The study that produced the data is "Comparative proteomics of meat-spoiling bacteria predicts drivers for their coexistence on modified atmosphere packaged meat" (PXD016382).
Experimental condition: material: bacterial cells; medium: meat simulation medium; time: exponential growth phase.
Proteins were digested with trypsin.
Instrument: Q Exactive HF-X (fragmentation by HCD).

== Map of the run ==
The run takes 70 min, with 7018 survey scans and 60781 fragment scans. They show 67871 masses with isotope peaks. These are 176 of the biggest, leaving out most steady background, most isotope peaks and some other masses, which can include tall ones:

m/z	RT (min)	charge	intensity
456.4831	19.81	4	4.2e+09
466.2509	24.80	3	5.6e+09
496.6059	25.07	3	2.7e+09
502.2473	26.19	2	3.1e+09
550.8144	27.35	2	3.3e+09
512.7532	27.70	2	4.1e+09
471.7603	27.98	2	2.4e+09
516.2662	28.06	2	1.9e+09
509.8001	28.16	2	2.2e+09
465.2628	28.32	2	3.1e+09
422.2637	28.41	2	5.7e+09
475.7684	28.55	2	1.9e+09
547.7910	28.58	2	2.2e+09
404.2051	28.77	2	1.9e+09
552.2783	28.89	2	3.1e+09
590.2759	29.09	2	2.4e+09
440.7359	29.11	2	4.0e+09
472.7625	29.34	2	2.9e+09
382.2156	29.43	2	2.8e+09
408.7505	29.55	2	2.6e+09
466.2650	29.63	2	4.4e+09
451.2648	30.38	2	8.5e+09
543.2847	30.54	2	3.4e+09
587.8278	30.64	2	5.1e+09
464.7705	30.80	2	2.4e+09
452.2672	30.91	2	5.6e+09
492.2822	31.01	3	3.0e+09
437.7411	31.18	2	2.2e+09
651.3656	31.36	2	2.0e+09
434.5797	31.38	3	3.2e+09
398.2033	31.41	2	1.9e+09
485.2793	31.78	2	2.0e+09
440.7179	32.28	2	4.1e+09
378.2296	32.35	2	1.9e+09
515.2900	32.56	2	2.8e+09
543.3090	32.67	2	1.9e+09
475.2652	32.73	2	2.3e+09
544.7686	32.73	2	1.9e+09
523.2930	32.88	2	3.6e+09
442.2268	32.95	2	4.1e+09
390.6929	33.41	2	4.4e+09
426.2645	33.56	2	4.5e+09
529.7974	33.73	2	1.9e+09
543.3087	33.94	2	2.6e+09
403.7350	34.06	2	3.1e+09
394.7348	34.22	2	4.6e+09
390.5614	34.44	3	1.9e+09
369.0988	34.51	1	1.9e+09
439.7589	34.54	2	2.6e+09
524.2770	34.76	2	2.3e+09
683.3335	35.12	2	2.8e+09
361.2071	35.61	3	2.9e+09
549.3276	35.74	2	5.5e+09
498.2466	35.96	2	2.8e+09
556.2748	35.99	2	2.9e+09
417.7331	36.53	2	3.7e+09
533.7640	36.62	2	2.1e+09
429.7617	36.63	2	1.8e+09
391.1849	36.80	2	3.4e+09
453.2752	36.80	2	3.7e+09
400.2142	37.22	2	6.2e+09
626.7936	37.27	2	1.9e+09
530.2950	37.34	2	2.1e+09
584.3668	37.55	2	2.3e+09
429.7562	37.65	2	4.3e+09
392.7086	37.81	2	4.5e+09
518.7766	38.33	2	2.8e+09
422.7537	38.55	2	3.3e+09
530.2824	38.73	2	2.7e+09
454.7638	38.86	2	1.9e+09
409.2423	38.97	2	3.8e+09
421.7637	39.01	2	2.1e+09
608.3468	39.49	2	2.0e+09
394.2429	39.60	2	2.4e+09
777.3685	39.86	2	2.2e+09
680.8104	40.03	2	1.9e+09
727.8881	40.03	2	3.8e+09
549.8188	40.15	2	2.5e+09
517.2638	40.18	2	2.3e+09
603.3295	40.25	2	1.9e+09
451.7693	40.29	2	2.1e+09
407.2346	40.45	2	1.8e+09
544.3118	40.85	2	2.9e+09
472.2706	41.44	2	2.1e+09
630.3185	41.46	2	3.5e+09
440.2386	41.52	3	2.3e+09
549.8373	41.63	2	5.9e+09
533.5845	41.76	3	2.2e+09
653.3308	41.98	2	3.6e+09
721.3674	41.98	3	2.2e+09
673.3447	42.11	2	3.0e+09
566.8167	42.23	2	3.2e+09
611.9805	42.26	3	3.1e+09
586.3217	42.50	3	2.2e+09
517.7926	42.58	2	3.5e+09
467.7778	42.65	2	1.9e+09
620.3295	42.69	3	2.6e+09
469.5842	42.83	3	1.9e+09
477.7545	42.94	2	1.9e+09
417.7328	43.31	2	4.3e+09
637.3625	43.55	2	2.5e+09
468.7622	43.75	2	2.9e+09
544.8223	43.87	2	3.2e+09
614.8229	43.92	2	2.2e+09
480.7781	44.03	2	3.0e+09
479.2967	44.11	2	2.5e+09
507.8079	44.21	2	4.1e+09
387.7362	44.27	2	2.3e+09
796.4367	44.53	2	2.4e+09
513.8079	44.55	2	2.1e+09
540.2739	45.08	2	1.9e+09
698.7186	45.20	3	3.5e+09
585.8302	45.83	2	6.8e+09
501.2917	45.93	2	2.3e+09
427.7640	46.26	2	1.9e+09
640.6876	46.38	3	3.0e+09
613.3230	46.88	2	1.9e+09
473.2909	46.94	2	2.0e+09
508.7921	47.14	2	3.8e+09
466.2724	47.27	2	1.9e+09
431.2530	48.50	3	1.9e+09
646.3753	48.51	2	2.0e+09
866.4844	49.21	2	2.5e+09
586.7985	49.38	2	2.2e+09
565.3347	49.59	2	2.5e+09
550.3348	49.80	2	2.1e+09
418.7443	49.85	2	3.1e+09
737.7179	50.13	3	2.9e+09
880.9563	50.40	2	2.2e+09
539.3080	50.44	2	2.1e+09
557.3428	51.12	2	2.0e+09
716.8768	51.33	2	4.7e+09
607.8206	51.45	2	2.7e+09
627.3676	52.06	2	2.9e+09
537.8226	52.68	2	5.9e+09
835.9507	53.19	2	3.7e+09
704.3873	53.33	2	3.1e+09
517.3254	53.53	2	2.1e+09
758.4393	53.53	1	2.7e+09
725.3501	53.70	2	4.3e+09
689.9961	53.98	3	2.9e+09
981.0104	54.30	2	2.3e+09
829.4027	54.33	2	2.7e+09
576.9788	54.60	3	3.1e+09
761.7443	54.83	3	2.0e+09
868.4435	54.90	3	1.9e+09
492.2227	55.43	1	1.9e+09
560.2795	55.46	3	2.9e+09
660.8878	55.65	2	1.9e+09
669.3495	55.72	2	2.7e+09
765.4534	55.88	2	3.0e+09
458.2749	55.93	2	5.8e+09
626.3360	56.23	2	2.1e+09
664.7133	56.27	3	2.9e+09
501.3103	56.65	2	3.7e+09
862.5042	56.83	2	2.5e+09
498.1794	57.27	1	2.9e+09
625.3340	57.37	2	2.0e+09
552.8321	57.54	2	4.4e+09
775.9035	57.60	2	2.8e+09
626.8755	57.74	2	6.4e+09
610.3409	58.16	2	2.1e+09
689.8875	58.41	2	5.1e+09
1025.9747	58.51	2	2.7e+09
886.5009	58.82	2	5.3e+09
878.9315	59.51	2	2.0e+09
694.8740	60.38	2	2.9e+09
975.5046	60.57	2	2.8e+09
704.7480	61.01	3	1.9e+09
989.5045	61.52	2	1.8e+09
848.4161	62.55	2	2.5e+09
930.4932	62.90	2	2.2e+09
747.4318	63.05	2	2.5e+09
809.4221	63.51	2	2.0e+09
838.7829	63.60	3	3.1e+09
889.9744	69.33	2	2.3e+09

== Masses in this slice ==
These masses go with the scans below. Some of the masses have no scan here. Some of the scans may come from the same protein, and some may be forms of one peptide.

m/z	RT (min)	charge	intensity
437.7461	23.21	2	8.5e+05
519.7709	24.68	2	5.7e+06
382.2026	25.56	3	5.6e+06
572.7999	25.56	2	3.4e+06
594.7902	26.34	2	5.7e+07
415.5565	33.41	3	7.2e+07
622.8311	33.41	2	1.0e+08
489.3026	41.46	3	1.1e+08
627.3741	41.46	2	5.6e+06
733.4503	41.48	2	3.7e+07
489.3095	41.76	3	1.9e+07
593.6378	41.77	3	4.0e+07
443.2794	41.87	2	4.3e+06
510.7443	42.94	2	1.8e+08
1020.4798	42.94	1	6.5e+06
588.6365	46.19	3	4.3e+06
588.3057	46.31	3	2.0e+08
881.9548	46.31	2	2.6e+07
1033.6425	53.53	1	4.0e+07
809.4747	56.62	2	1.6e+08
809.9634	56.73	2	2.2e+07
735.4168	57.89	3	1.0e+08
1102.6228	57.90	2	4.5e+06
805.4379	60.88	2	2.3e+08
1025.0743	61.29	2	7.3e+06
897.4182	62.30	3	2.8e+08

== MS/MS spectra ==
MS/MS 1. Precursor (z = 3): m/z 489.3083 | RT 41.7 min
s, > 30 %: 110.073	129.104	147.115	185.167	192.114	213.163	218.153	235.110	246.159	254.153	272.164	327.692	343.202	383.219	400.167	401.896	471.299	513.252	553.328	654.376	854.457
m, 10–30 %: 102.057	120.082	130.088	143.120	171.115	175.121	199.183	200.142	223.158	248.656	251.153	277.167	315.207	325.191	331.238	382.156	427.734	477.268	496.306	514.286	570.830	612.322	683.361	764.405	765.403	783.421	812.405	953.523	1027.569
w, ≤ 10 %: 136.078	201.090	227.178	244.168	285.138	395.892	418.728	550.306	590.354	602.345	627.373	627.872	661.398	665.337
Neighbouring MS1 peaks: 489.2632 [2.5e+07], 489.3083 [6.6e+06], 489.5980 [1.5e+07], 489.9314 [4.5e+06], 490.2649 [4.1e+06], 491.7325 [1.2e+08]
Assignments:
147.12 y1 +K
590.35 y6
661.40 y7 +A
1027.57 y11
514.29 y11^2
570.83 y12^2 +I
627.37 y13^2 +I
213.16 b2 +VI
553.33 b12^2
129.10 y1-H2O
130.09 y1-NH3
953.52 y10-NH3
477.27 y10-NH3^2
185.17 a2
343.20 internal IGAT
110.07 imm(H)
627.87 y13^2 isotope
Likeliest peptide: VIIIGATHAGTATIK (good)

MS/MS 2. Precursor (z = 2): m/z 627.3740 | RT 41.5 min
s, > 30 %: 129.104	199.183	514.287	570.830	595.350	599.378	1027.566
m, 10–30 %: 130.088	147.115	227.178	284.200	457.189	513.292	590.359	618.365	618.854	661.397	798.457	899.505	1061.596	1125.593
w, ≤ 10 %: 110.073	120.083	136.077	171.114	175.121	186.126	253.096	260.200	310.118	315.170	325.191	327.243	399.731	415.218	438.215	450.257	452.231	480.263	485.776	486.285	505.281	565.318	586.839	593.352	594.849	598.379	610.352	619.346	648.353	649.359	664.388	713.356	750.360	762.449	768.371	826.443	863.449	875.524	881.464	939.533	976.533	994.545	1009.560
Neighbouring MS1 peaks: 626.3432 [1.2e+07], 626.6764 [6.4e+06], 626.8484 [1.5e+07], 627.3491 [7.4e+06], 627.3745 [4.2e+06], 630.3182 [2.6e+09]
Against scan 1, this peptide measures about 212.17 Da lighter. The peaks in common include scan 1's y1, y6, y7, y11, y11^2 and y12^2.
Assignments:
147.12 y1 +K
260.20 y2 +I
590.36 y6
661.40 y7 +A
798.46 y8 +H
399.73 y8^2
899.51 y9 +T
450.26 y9^2
485.78 y10^2 +A
1027.57 y11 +G
514.29 y11^2
570.83 y12^2 +I
227.18 b2 +II
284.20 b3 +G
593.35 b6 +ATH
664.39 b7 +A
994.55 b11
129.10 y1-H2O
130.09 y1-NH3
1009.56 y11-H2O
505.28 y11-H2O^2
976.53 b11-H2O
199.18 a2
618.37 p-H2O^2
618.85 p-NH3^2
171.11 internal IG
110.07 imm(H)
Likeliest peptide: IIGATHAGTATIK (firm)

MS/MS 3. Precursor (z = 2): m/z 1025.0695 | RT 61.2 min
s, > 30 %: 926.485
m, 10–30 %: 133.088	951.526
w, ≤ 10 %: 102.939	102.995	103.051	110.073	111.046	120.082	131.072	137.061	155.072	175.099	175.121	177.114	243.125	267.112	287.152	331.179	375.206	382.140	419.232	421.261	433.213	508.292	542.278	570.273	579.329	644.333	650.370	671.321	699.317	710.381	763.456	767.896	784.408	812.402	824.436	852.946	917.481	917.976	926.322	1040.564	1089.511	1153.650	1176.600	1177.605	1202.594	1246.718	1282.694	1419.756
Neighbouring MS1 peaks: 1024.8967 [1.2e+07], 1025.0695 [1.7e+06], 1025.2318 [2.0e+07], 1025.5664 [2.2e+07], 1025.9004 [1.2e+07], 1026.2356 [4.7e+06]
Assignments:
644.33 y6
951.53 y9 +PPI
1246.72 y12 +PVV
784.41 b8-H2O
Likeliest peptide: LVASTGSWPVVPPIPGIDDK picked at isotope +1 (tentative); or NFGLSRVVATSGFPRIDGR (speculative)
Another sequence also explains some of the peaks.

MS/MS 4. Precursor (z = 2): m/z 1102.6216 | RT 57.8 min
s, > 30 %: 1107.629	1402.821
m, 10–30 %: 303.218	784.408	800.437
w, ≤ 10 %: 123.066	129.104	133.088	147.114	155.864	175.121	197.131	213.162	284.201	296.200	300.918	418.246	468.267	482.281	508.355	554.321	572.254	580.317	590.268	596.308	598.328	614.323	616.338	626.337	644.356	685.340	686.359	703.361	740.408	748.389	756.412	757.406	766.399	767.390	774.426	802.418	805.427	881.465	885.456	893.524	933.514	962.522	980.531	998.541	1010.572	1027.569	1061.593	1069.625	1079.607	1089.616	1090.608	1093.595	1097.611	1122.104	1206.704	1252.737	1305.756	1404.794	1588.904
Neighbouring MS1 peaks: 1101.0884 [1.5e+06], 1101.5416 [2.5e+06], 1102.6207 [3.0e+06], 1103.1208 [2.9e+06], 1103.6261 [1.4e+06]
Assignments:
175.12 y1 +R
303.22 y2 +K
418.25 y3 +D
800.44 y7
1010.57 y9 +PI
1107.63 y10 +P
554.32 y10^2
1206.70 y11 +V
1305.76 y12 +V
1402.82 y13 +P
1588.90 y14 +W
213.16 b2 +LV
284.20 b3 +A
616.34 b7
802.42 b8 +W
998.54 b10 +PV
1097.61 b11 +V
1404.79 b14 +PPI
686.36 y6-NH3
1089.62 y10-H2O
1090.61 y10-NH3
598.33 b7-H2O
784.41 b8-H2O
881.47 b9-H2O
980.53 b10-H2O
1079.61 b11-H2O
774.43 a8
197.13 internal PV
296.20 internal PVV
482.28 internal WPVV
Likeliest peptide: LVASTGSWPVVPPIPGIDDKR (firm)

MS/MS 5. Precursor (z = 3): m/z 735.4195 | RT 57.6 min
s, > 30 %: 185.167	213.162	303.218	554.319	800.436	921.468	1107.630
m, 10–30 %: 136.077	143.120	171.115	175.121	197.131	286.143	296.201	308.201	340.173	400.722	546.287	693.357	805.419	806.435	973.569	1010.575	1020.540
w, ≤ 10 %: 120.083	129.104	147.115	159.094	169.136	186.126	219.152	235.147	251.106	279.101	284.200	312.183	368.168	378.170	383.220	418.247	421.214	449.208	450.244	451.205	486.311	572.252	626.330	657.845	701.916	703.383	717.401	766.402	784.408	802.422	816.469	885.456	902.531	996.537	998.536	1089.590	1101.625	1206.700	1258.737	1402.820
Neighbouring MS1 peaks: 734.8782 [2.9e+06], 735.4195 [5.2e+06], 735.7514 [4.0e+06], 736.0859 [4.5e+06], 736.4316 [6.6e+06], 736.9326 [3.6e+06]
Same neutral mass as scan 4, in a different charge state and at about the same time. Recurring here: that scan's y2, y3, y7, y9, y10, y10^2, y11 and y13.
Assignments:
175.12 y1 +R
303.22 y2 +K
418.25 y3 +D
703.38 y6 +GID
800.44 y7 +P
400.72 y7^2
1010.58 y9 +PI
1107.63 y10 +P
554.32 y10^2
1206.70 y11 +V
1402.82 y13 +PV
701.92 y13^2
996.54 y19^2
213.16 b2 +LV
284.20 b3 +A
802.42 b8
998.54 b10 +PV
784.41 b8-H2O
185.17 a2
143.12 internal VA-CO
169.14 internal PV-CO
171.12 internal VA
197.13 internal PV
286.14 internal GID
296.20 internal PVV
308.20 internal PPI
159.09 imm(W)
Likeliest peptide: LVASTGSWPVVPPIPGIDDKR (firm)

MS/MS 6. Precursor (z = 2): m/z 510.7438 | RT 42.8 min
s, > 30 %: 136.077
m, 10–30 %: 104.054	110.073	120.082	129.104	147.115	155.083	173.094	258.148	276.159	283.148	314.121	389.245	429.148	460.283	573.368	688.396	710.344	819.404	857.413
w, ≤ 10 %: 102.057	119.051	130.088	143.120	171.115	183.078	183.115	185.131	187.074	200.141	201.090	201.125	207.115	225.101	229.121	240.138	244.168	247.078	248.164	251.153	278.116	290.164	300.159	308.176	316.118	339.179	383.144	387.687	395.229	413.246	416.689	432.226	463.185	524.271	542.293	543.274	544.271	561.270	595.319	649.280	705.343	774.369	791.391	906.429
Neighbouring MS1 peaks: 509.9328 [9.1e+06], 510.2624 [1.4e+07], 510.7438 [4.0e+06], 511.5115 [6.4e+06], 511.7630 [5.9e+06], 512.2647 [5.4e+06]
Assignments:
147.12 y1 +K
248.16 y2 +T
395.23 y3 +F
524.27 y4 +E
595.32 y5 +A
710.34 y6 +D
857.41 y7 +F
129.10 y1-H2O
130.09 y1-NH3
283.15 a2
316.12 internal DAE
463.19 internal FDAE
102.06 imm(E)
120.08 imm(F)
136.08 imm(Y)
Likeliest peptide: YFDAEFTK (firm)
Likely co-fragmented peptide: EAMDLALEK/2 at m/z 510.26, with b2 201.09, y2 276.16, y3 389.25, y4 460.28, y5 573.37, y6 688.40

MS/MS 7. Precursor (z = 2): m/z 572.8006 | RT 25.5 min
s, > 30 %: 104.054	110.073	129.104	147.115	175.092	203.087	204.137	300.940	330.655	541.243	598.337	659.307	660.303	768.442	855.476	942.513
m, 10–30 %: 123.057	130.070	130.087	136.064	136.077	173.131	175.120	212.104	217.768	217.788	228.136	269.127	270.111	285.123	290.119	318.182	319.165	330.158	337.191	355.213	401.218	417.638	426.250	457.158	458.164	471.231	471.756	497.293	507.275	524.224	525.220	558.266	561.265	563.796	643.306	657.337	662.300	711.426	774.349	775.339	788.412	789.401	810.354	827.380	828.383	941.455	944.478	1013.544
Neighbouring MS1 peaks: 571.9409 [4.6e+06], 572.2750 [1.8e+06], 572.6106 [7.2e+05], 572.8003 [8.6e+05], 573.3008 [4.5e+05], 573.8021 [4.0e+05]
Assignments:
147.12 y1 +K
355.21 y3 +HA
426.25 y4 +A
497.29 y5 +A
598.34 y6 +T
711.43 y7 +L
768.44 y8 +G
855.48 y9 +S
942.51 y10 +S
471.76 y10^2
1013.54 y11 +A
507.28 y11^2
203.09 b2 +MA
290.12 b3 +S
129.10 y1-H2O
130.09 y1-NH3
175.09 a2
563.80 p-H2O^2
104.05 imm(M)
110.07 imm(H)
Likeliest peptide: MASSGLTAAHAK (firm)

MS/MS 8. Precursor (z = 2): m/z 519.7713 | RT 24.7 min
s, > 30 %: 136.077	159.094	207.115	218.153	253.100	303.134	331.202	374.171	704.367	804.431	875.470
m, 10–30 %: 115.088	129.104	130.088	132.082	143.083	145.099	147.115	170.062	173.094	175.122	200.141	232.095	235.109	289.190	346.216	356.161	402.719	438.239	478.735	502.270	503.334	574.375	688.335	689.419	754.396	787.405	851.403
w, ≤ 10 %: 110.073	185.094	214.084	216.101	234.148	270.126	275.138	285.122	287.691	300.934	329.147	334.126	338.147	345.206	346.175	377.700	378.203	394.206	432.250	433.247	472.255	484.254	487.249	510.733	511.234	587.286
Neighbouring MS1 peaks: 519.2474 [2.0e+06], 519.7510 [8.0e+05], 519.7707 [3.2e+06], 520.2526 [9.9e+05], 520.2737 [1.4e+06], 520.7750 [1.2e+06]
Assignments:
175.12 y1 +R
503.33 y4 +SIK
574.38 y5 +A
287.69 y5^2
345.21 y6^2 +D
804.43 y7 +N[Deamidated]
402.72 y7^2
875.47 y8 +A
438.24 y8^2
235.11 b2 +YA
787.41 y7-NH3
394.21 y7-NH3^2
207.12 a2
136.08 imm(Y)
Likeliest peptide: YAN[Deamidated]DASIKR (firm)

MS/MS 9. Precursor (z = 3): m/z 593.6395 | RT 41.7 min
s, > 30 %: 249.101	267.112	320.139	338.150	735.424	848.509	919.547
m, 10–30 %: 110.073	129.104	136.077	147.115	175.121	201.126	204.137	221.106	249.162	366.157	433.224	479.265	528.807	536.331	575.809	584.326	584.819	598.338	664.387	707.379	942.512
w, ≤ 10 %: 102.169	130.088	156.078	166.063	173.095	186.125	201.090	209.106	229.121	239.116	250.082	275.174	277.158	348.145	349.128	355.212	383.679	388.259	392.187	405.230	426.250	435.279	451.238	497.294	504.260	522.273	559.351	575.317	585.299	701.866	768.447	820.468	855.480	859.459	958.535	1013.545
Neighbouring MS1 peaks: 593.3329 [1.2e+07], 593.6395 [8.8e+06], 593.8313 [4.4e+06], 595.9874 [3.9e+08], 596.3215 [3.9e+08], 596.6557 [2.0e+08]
Relative to scan 7, the neutral mass is about 634.31 Da heavier. The peaks in common include that scan's y3, y4, y5, y6, y8, y9, y10 and y11.
Assignments:
147.12 y1 +K
355.21 y3 +HA
426.25 y4 +A
497.29 y5 +A
598.34 y6 +T
768.45 y8 +GL
855.48 y9 +S
942.51 y10 +S
1013.55 y11 +A
277.16 b2 +LY
392.19 b3 +D
129.10 y1-H2O
130.09 y1-NH3
201.13 y2-NH3
249.16 a2
110.07 imm(H)
136.08 imm(Y)
Likeliest peptide: LYDLNM[Oxidation]ASSGLTAAHAK (firm)
Likely co-fragmented peptide: EHALAQTFLR/2 at m/z 593.33, with y1 175.12, b2 267.11, b3 338.15, y3 435.28, b4 451.24, b5 522.27, y5 664.39, y6 735.42, y7 848.51, y8 919.55

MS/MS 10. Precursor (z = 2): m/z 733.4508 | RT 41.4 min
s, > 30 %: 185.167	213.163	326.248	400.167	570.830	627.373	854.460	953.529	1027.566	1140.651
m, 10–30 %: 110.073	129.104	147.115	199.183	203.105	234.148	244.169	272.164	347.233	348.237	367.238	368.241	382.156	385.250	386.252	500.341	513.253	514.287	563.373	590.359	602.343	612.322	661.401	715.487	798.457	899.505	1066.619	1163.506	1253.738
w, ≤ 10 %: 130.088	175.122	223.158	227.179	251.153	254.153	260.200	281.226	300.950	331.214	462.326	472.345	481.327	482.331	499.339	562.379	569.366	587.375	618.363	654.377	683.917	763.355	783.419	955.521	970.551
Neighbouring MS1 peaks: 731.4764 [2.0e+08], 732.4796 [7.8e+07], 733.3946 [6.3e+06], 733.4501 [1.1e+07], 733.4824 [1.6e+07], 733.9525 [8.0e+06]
Same neutral mass as scan 1, at another charge and at about the same time. Recurring here: scan 1's b2, y1, y6, y7, y11, y11^2, y12^2 and y13^2.
Assignments:
147.12 y1 +K
260.20 y2 +I
590.36 y6
661.40 y7 +A
798.46 y8 +H
899.51 y9 +T
970.55 y10 +A
1027.57 y11 +G
514.29 y11^2
1140.65 y12 +I
570.83 y12^2
1253.74 y13 +I
627.37 y13^2
683.92 y14^2 +I
213.16 b2 +VI
326.25 b3 +I
129.10 y1-H2O
130.09 y1-NH3
618.36 y13-H2O^2
185.17 a2
199.18 internal II-CO
227.18 internal II
110.07 imm(H)
Likeliest peptide: VIIIGATHAGTATIK (firm)

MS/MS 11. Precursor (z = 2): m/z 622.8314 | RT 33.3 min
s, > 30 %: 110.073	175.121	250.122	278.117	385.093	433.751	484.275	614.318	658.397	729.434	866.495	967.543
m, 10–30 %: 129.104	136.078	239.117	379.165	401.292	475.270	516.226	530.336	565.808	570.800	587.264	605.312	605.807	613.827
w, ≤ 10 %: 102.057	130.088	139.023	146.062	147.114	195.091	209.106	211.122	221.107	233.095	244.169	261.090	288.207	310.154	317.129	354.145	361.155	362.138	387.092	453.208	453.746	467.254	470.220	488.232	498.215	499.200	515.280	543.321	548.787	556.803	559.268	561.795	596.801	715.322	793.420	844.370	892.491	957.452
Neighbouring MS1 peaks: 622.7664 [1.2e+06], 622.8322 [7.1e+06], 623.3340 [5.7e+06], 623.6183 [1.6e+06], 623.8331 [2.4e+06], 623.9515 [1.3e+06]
Assignments:
175.12 y1 +R
288.21 y2 +I
401.29 y3 +L
530.34 y4 +E
658.40 y5 +Q
729.43 y6 +A
866.50 y7 +H
433.75 y7^2
967.54 y8 +T
484.28 y8^2
565.81 y9^2 +Y
278.12 b2 +NY
379.17 b3 +T
516.23 b4 +H
587.26 b5 +A
715.32 b6 +Q
844.37 b7 +E
957.45 b8 +L
475.27 y8-H2O^2
556.80 y9-H2O^2
261.09 b2-NH3
361.16 b3-H2O
362.14 b3-NH3
498.22 b4-H2O
499.20 b4-NH3
470.22 b8-H2O^2
250.12 a2
488.23 a4
559.27 a5
613.83 p-H2O^2
614.32 p-NH3^2
209.11 internal HA
211.12 internal TH-CO
221.11 internal TH-H2O
239.12 internal TH
310.15 internal THA
102.06 imm(E)
110.07 imm(H)
136.08 imm(Y)
Likeliest peptide: NYTHAQELIR (firm)

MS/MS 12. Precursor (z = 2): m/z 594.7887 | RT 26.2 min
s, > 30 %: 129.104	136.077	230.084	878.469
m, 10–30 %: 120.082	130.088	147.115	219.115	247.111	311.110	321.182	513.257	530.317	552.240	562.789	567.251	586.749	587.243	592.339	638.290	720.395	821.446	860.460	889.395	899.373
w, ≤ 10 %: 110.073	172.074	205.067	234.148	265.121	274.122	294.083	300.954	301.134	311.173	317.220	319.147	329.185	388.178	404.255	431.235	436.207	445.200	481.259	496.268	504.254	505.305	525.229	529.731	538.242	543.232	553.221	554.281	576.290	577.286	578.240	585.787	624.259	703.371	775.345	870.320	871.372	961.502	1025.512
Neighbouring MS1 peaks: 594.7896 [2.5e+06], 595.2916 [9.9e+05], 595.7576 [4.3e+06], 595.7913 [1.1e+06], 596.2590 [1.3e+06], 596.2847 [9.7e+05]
Assignments:
147.12 y1 +K
317.22 y3 +GL
404.26 y4 +S
505.31 y5 +T
592.34 y6 +S
720.40 y7 +Q
821.45 y8 +T
878.47 y9 +G
1025.51 y10 +M[Oxidation]
513.26 y10^2
311.11 b2 +YM[Oxidation]
129.10 y1-H2O
130.09 y1-NH3
703.37 y7-NH3
860.46 y9-H2O
961.50 y10-CH4SO
481.26 y10-CH4SO^2
504.25 y10-H2O^2
247.11 b2-CH4SO
562.79 p-CH4SO^2
585.79 p-H2O^2
136.08 imm(Y)
Likeliest peptide: YM[Oxidation]GTQSTSGLK (firm)

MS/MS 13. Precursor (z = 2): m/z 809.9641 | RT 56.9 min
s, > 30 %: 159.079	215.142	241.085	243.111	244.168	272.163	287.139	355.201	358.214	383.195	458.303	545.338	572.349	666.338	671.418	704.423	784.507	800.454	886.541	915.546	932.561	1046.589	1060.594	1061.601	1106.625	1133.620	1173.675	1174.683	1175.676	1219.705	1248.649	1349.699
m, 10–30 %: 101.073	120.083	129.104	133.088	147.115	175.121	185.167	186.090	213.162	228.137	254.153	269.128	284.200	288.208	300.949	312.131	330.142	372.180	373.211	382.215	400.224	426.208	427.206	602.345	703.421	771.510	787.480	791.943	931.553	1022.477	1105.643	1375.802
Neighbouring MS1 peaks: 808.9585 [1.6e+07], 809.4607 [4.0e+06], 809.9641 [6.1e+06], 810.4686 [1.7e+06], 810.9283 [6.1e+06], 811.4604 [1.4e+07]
Assignments:
147.12 y1 +K
458.30 y4 +PTI
545.34 y5 +S
771.51 y7 +LI
886.54 y8 +N[Deamidated]
1106.63 y10 +GY
1219.71 y11 +I
186.09 b2 +QG
287.14 b3 +T
400.22 b4 +L
129.10 y1-H2O
269.13 b3-H2O
382.22 b4-H2O
383.20 b4-NH3
101.07 a1
254.15 internal GTL-H2O
272.16 internal GTL
284.20 internal LIG
Likeliest peptide: QGTLIGYN[Deamidated]LISPTIK (firm)

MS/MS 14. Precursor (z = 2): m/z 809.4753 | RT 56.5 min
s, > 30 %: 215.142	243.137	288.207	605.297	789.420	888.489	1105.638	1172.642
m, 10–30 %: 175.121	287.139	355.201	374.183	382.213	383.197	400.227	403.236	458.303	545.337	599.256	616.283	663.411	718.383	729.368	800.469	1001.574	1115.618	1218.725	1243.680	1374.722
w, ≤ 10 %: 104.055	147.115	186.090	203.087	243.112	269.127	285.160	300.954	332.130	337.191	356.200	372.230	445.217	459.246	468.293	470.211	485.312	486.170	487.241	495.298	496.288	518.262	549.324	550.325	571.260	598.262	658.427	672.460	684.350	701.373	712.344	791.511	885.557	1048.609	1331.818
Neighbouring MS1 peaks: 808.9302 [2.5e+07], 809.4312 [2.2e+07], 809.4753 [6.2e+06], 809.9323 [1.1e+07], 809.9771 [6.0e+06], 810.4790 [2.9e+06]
Against scan 13, the neutral mass is about 0.98 Da lighter. Shared peaks include that scan's b2, b3, b4, y1, y4 and y5. Moved by the same mass: that scan's y8 to 885.56, y10 to 1105.64, y11 to 1218.73.
Assignments:
147.12 y1 +K
458.30 y4 +PTI
545.34 y5 +S
658.43 y6 +I
885.56 y8 +NL
1048.61 y9 +Y
1105.64 y10 +G
1218.73 y11 +I
1331.82 y12 +L
186.09 b2 +QG
287.14 b3 +T
400.23 b4 +L
269.13 b3-H2O
382.21 b4-H2O
383.20 b4-NH3
495.30 b5-H2O
496.29 b5-NH3
372.23 a4
800.47 p-H2O^2
Likeliest peptide: QGTLIGYNLISPTIK (firm)
Likely co-fragmented peptide: IEMAGNIVALSDDIR/2 at m/z 808.92, with y1 175.12, b2 243.14, y2 288.21, y3 403.24, b4 445.22, y4 518.26, y5 605.30, b6 616.28, y6 718.38, b7 729.37, y7 789.42, y8 888.49, y9 1001.57, y10 1115.62, y11 1172.64, y12 1243.68, y13 1374.72

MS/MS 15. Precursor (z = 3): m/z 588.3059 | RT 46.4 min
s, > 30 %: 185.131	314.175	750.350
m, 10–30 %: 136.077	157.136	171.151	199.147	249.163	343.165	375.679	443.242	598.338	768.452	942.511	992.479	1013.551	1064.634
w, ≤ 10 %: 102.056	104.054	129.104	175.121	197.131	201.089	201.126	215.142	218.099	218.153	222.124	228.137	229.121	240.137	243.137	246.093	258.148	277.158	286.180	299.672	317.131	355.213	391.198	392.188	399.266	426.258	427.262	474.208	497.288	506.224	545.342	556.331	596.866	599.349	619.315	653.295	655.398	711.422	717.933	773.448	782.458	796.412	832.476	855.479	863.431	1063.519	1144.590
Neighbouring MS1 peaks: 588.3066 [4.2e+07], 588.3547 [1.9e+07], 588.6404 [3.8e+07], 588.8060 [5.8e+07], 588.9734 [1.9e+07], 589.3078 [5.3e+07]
Relative to scan 9, the neutral mass is about 16.00 Da lighter. The peaks in common include scan 9's b3, y3, y5, y6, y8, y9, y10 and y11.
Assignments:
218.15 y2 +AK
355.21 y3 +H
497.29 y5 +AA
598.34 y6 +T
299.67 y6^2
711.42 y7 +L
768.45 y8 +G
855.48 y9 +S
942.51 y10 +S
1013.55 y11 +A
1144.59 y12 +M
277.16 b2 +LY
392.19 b3 +D
619.32 b5 +LN
750.35 b6 +M
129.10 y1-H2O
201.13 y2-NH3
249.16 a2
197.13 internal LT-H2O
215.14 internal LT
218.10 internal NM-CO
228.14 internal LN
229.12 internal DL
240.14 internal SGL-H2O
246.09 internal NM
258.15 internal SGL
286.18 internal LTA
317.13 internal NMA
343.17 internal DLN
474.21 internal DLNM
104.05 imm(M)
136.08 imm(Y)
Likeliest peptide: LYDLNMASSGLTAAHAK (firm)
Likely co-fragmented peptide: LAEIPFDSER/2 at m/z 588.81, with y1 175.12, b2 185.13, b3 314.18, y3 391.20, b4 427.26, y4 506.22, y5 653.30, y7 863.43, y8 992.48, y9 1063.52

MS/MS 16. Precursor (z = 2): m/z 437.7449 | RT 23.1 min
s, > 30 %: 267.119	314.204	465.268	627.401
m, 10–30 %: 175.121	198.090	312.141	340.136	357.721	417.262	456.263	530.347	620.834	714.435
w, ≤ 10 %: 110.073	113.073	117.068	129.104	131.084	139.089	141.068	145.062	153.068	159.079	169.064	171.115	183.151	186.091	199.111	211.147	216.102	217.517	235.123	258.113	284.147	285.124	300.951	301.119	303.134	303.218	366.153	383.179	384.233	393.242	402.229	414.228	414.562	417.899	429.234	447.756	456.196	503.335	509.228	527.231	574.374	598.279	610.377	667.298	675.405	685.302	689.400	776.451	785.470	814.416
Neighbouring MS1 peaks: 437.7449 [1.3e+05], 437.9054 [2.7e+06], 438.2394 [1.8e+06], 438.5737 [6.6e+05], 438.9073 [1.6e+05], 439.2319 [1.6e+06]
Relative to scan 8, the neutral mass is about 164.05 Da lighter. Shared peaks include scan 8's y1, y4 and y5.
Assignments:
175.12 y1 +R
303.22 y2 +K
503.34 y4 +SI
574.37 y5 +A
689.40 y6 +D
402.23 y7^2 +N
186.09 b2 +AN
301.12 b3 +D
169.06 b2-NH3
429.23 p-NH3^2
Likeliest peptide: ANDASIKR (good)

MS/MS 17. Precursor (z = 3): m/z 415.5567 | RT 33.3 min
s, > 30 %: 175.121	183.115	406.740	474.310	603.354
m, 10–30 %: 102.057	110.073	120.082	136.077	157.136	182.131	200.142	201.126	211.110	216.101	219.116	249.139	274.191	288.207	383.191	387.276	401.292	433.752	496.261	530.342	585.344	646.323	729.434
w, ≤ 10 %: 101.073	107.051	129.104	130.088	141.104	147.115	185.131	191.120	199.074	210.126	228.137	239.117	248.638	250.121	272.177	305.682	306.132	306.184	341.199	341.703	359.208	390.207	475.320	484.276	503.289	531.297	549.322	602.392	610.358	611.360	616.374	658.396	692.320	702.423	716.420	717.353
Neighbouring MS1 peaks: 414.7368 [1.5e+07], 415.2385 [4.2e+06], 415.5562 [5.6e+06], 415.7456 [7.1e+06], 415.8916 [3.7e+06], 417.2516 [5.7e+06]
The same neutral mass as scan 11, in a different charge state and at about the same time. Shared peaks include scan 11's y1, y2, y3, y4, y5, y6, y7^2 and y8^2.
Assignments:
175.12 y1 +R
288.21 y2 +I
401.29 y3 +L
530.34 y4 +E
658.40 y5 +Q
729.43 y6 +A
433.75 y7^2 +H
484.28 y8^2 +T
250.12 a2
101.07 imm(Q)
102.06 imm(E)
110.07 imm(H)
136.08 imm(Y)
Likeliest peptide: NYTHAQELIR (firm)
Likely co-fragmented peptide: QVESLVR/2 at m/z 415.74, with b2 228.14, y2 274.19, y3 387.28, y4 474.31, y5 603.35, y6 702.42

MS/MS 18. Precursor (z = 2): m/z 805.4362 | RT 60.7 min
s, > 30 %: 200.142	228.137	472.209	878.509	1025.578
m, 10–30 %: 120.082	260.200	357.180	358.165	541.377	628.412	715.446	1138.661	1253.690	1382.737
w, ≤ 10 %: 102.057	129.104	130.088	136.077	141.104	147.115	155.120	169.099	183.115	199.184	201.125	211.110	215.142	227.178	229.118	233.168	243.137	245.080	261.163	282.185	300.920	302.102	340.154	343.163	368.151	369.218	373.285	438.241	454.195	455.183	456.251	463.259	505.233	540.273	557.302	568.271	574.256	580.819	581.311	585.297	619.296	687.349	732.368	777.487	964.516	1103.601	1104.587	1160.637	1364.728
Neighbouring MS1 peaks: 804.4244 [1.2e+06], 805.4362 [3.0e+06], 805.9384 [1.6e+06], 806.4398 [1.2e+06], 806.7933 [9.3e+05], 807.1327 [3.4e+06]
Assignments:
147.12 y1 +K
260.20 y2 +L
373.29 y3 +I
541.38 y5 +PA
628.41 y6 +S
715.45 y7 +S
878.51 y8 +Y
1025.58 y9 +F
1138.66 y10 +L
1253.69 y11 +D
1382.74 y12 +E
228.14 b2 +NI
357.18 b3 +E
472.21 b4 +D
585.30 b5 +L
732.37 b6 +F
129.10 y1-H2O
130.09 y1-NH3
1364.73 y12-H2O
211.11 b2-NH3
340.15 b3-NH3
454.20 b4-H2O
455.18 b4-NH3
568.27 b5-NH3
200.14 a2
557.30 a5
141.10 internal PA-CO
169.10 internal PA
199.18 internal IL-CO
215.14 internal IE-CO
227.18 internal IL
233.17 internal LF-CO
243.14 internal IE
245.08 internal ED
261.16 internal LF
282.19 internal PAI
343.16 internal SSPA
358.17 internal IED
369.22 internal SPAI
505.23 internal EDLF
102.06 imm(E)
120.08 imm(F)
136.08 imm(Y)
Likeliest peptide: NIEDLFYSSPAILK (firm)

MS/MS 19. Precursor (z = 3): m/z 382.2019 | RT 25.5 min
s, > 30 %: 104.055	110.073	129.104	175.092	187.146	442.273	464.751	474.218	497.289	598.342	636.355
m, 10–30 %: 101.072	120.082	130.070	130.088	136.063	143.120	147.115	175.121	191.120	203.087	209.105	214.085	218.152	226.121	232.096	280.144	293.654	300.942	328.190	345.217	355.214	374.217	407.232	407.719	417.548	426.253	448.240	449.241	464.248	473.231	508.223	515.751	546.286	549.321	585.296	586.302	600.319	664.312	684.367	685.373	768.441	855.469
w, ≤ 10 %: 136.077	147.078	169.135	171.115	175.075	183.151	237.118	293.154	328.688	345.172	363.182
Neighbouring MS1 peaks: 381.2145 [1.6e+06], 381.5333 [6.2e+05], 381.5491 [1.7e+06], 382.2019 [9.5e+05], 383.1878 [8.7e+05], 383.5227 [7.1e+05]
Same neutral mass as scan 7, in a different charge state and at about the same time. Recurring here: that scan's b2, y1, y3, y4, y5, y6, y8 and y9.
Assignments:
147.12 y1 +K
218.15 y2 +A
355.21 y3 +H
426.25 y4 +A
497.29 y5 +A
598.34 y6 +T
768.44 y8 +GL
855.47 y9 +S
203.09 b2 +MA
129.10 y1-H2O
130.09 y1-NH3
175.09 a2
214.09 internal SSG-H2O
232.10 internal SSG
280.14 internal AAH
104.06 imm(M)
110.07 imm(H)
Likeliest peptide: MASSGLTAAHAK (firm)

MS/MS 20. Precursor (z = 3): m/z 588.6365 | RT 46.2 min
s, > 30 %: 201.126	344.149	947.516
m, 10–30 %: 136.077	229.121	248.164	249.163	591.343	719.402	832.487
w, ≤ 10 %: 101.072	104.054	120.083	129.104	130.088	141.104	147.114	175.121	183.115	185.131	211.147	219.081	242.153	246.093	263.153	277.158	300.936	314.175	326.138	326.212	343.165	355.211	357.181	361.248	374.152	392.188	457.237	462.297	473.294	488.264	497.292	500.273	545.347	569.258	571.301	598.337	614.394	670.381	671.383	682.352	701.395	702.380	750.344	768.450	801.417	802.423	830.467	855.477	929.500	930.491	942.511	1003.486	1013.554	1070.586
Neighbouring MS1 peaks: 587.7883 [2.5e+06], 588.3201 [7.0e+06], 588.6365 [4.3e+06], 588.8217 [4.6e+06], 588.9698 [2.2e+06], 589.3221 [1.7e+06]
Assignments:
147.11 y1 +K
355.21 y3 +HA
497.29 y5 +AA
598.34 y6 +T
768.45 y8 +GL
855.48 y9 +S
942.51 y10 +S
1013.55 y11 +A
277.16 b2 +LY
392.19 b3 +D
750.34 b6 +LNM
129.10 y1-H2O
130.09 y1-NH3
201.13 y2-NH3
249.16 a2
343.17 internal DLN
104.05 imm(M)
136.08 imm(Y)
Likeliest peptide: LYDLNMASSGLTAAHAK picked at isotope +1 (tentative); or LYDLN[Deamidated]MASSGLTAAHAK (tentative)
A deamidated peptide is hard to tell from a heavier isotope of the unmodified one.

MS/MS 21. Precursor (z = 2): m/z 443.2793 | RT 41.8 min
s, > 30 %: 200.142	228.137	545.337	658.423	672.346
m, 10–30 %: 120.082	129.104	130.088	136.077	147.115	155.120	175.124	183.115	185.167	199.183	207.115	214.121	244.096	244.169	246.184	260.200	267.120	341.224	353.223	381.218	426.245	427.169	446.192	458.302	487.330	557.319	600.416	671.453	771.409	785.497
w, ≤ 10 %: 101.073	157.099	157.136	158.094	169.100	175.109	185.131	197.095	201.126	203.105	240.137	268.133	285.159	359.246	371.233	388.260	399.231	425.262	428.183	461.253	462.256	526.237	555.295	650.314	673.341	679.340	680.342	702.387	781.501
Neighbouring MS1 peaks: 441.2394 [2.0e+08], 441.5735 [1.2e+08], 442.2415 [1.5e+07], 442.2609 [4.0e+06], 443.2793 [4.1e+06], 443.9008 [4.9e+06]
Relative to scan 14, the neutral mass is about 732.39 Da lighter. Recurring here: that scan's y1, y4, y5 and y6.
Assignments:
147.12 y1 +K
260.20 y2 +I
458.30 y4 +PT
545.34 y5 +S
658.42 y6 +I
228.14 b2 +NL
341.22 b3 +I
129.10 y1-H2O
130.09 y1-NH3
200.14 a2
399.23 internal ISPT
Likeliest peptide: NLISPTIK (firm)

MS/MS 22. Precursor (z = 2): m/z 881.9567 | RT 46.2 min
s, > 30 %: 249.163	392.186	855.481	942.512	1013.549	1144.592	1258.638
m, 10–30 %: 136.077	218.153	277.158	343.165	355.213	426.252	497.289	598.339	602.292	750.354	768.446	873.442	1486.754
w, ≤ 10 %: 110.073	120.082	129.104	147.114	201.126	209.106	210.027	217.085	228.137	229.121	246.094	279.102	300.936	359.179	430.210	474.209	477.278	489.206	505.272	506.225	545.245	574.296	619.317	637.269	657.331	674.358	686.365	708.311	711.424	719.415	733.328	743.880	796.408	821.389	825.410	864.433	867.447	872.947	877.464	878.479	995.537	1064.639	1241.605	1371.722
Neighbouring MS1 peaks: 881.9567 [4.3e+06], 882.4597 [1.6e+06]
Same neutral mass as scan 15, at another charge and at about the same time. Recurring here: scan 15's y5, y6, y7, y8, y9, y10, y11 and y12.
Assignments:
147.11 y1 +K
218.15 y2 +A
355.21 y3 +H
426.25 y4 +A
497.29 y5 +A
598.34 y6 +T
711.42 y7 +L
768.45 y8 +G
855.48 y9 +S
942.51 y10 +S
1013.55 y11 +A
1144.59 y12 +M
1258.64 y13 +N
1371.72 y14 +L
686.37 y14^2
1486.75 y15 +D
743.88 y15^2
825.41 y16^2 +Y
277.16 b2 +LY
392.19 b3 +D
505.27 b4 +L
619.32 b5 +N
750.35 b6 +M
821.39 b7 +A
129.10 y1-H2O
201.13 y2-NH3
995.54 y11-H2O
1241.61 y13-NH3
602.29 b5-NH3
733.33 b6-NH3
249.16 a2
477.28 a4
872.95 p-H2O^2
873.44 p-NH3^2
209.11 internal AH
228.14 internal LN
229.12 internal DL
246.09 internal NM
279.10 internal YD
343.17 internal DLN
359.18 internal LNM
474.21 internal DLNM
110.07 imm(H)
136.08 imm(Y)
Likeliest peptide: LYDLNMASSGLTAAHAK (firm)

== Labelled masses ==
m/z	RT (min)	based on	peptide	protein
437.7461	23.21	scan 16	ANDASIKR	FAD-dependent oxidoreductase (A0AB35G018)
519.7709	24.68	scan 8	YAN[Deamidated]DASIKR	FAD-dependent oxidoreductase (A0AB35G018)
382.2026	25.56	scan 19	MASSGLTAAHAK	FAD-dependent oxidoreductase (A0AB35G018)
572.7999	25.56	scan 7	MASSGLTAAHAK	FAD-dependent oxidoreductase (A0AB35G018)
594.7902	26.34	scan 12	YM[Oxidation]GTQSTSGLK	FAD-dependent oxidoreductase (A0AB35G018)
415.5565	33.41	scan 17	NYTHAQELIR	FAD-dependent oxidoreductase (A0AB35G018)
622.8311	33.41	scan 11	NYTHAQELIR	FAD-dependent oxidoreductase (A0AB35G018)
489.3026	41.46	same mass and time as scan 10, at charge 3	VIIIGATHAGTATIK	FAD-dependent oxidoreductase (A0AB35G018)
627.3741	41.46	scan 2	IIGATHAGTATIK	FAD-dependent oxidoreductase (A0AB35G018)
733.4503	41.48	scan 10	VIIIGATHAGTATIK	FAD-dependent oxidoreductase (A0AB35G018)
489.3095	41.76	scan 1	VIIIGATHAGTATIK	FAD-dependent oxidoreductase (A0AB35G018)
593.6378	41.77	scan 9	LYDLNM[Oxidation]ASSGLTAAHAK	FAD-dependent oxidoreductase (A0AB35G018)
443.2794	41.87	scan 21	NLISPTIK	FAD-dependent oxidoreductase (A0AB35G018)
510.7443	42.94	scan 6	YFDAEFTK	FAD-dependent oxidoreductase (A0AB35G018)
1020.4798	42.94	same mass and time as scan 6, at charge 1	YFDAEFTK	FAD-dependent oxidoreductase (A0AB35G018)
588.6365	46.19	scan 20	LYDLNMASSGLTAAHAK picked at isotope +1 (uncertain)	FAD-dependent oxidoreductase (A0AB35G018)
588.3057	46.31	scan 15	LYDLNMASSGLTAAHAK	FAD-dependent oxidoreductase (A0AB35G018)
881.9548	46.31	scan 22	LYDLNMASSGLTAAHAK	FAD-dependent oxidoreductase (A0AB35G018)
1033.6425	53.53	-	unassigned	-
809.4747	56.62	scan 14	QGTLIGYNLISPTIK	FAD-dependent oxidoreductase (A0AB35G018)
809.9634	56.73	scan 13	QGTLIGYN[Deamidated]LISPTIK	FAD-dependent oxidoreductase (A0AB35G018)
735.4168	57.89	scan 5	LVASTGSWPVVPPIPGIDDKR	FAD-dependent oxidoreductase (A0AB35G018)
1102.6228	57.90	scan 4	LVASTGSWPVVPPIPGIDDKR	FAD-dependent oxidoreductase (A0AB35G018)
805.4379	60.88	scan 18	NIEDLFYSSPAILK	FAD-dependent oxidoreductase (A0AB35G018)
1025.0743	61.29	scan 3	LVASTGSWPVVPPIPGIDDK picked at isotope +1 (uncertain)	FAD-dependent oxidoreductase (A0AB35G018), if the peptide is right
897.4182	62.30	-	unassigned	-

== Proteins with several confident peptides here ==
- Scans 1, 2, 4, 5, 6, 7, 8, 9, 10, 11, 12, 13, 14, 15, 16, 17, 18, 19, 20, 21 and 22: 13 peptides of FAD-dependent oxidoreductase (KII88_06195, A0AB35G018). These scans cover residues 3-17, 54-67, 107-127, 133-151, 188-195 and 305-347 of its 448 residues. Scan 3 may belong here too.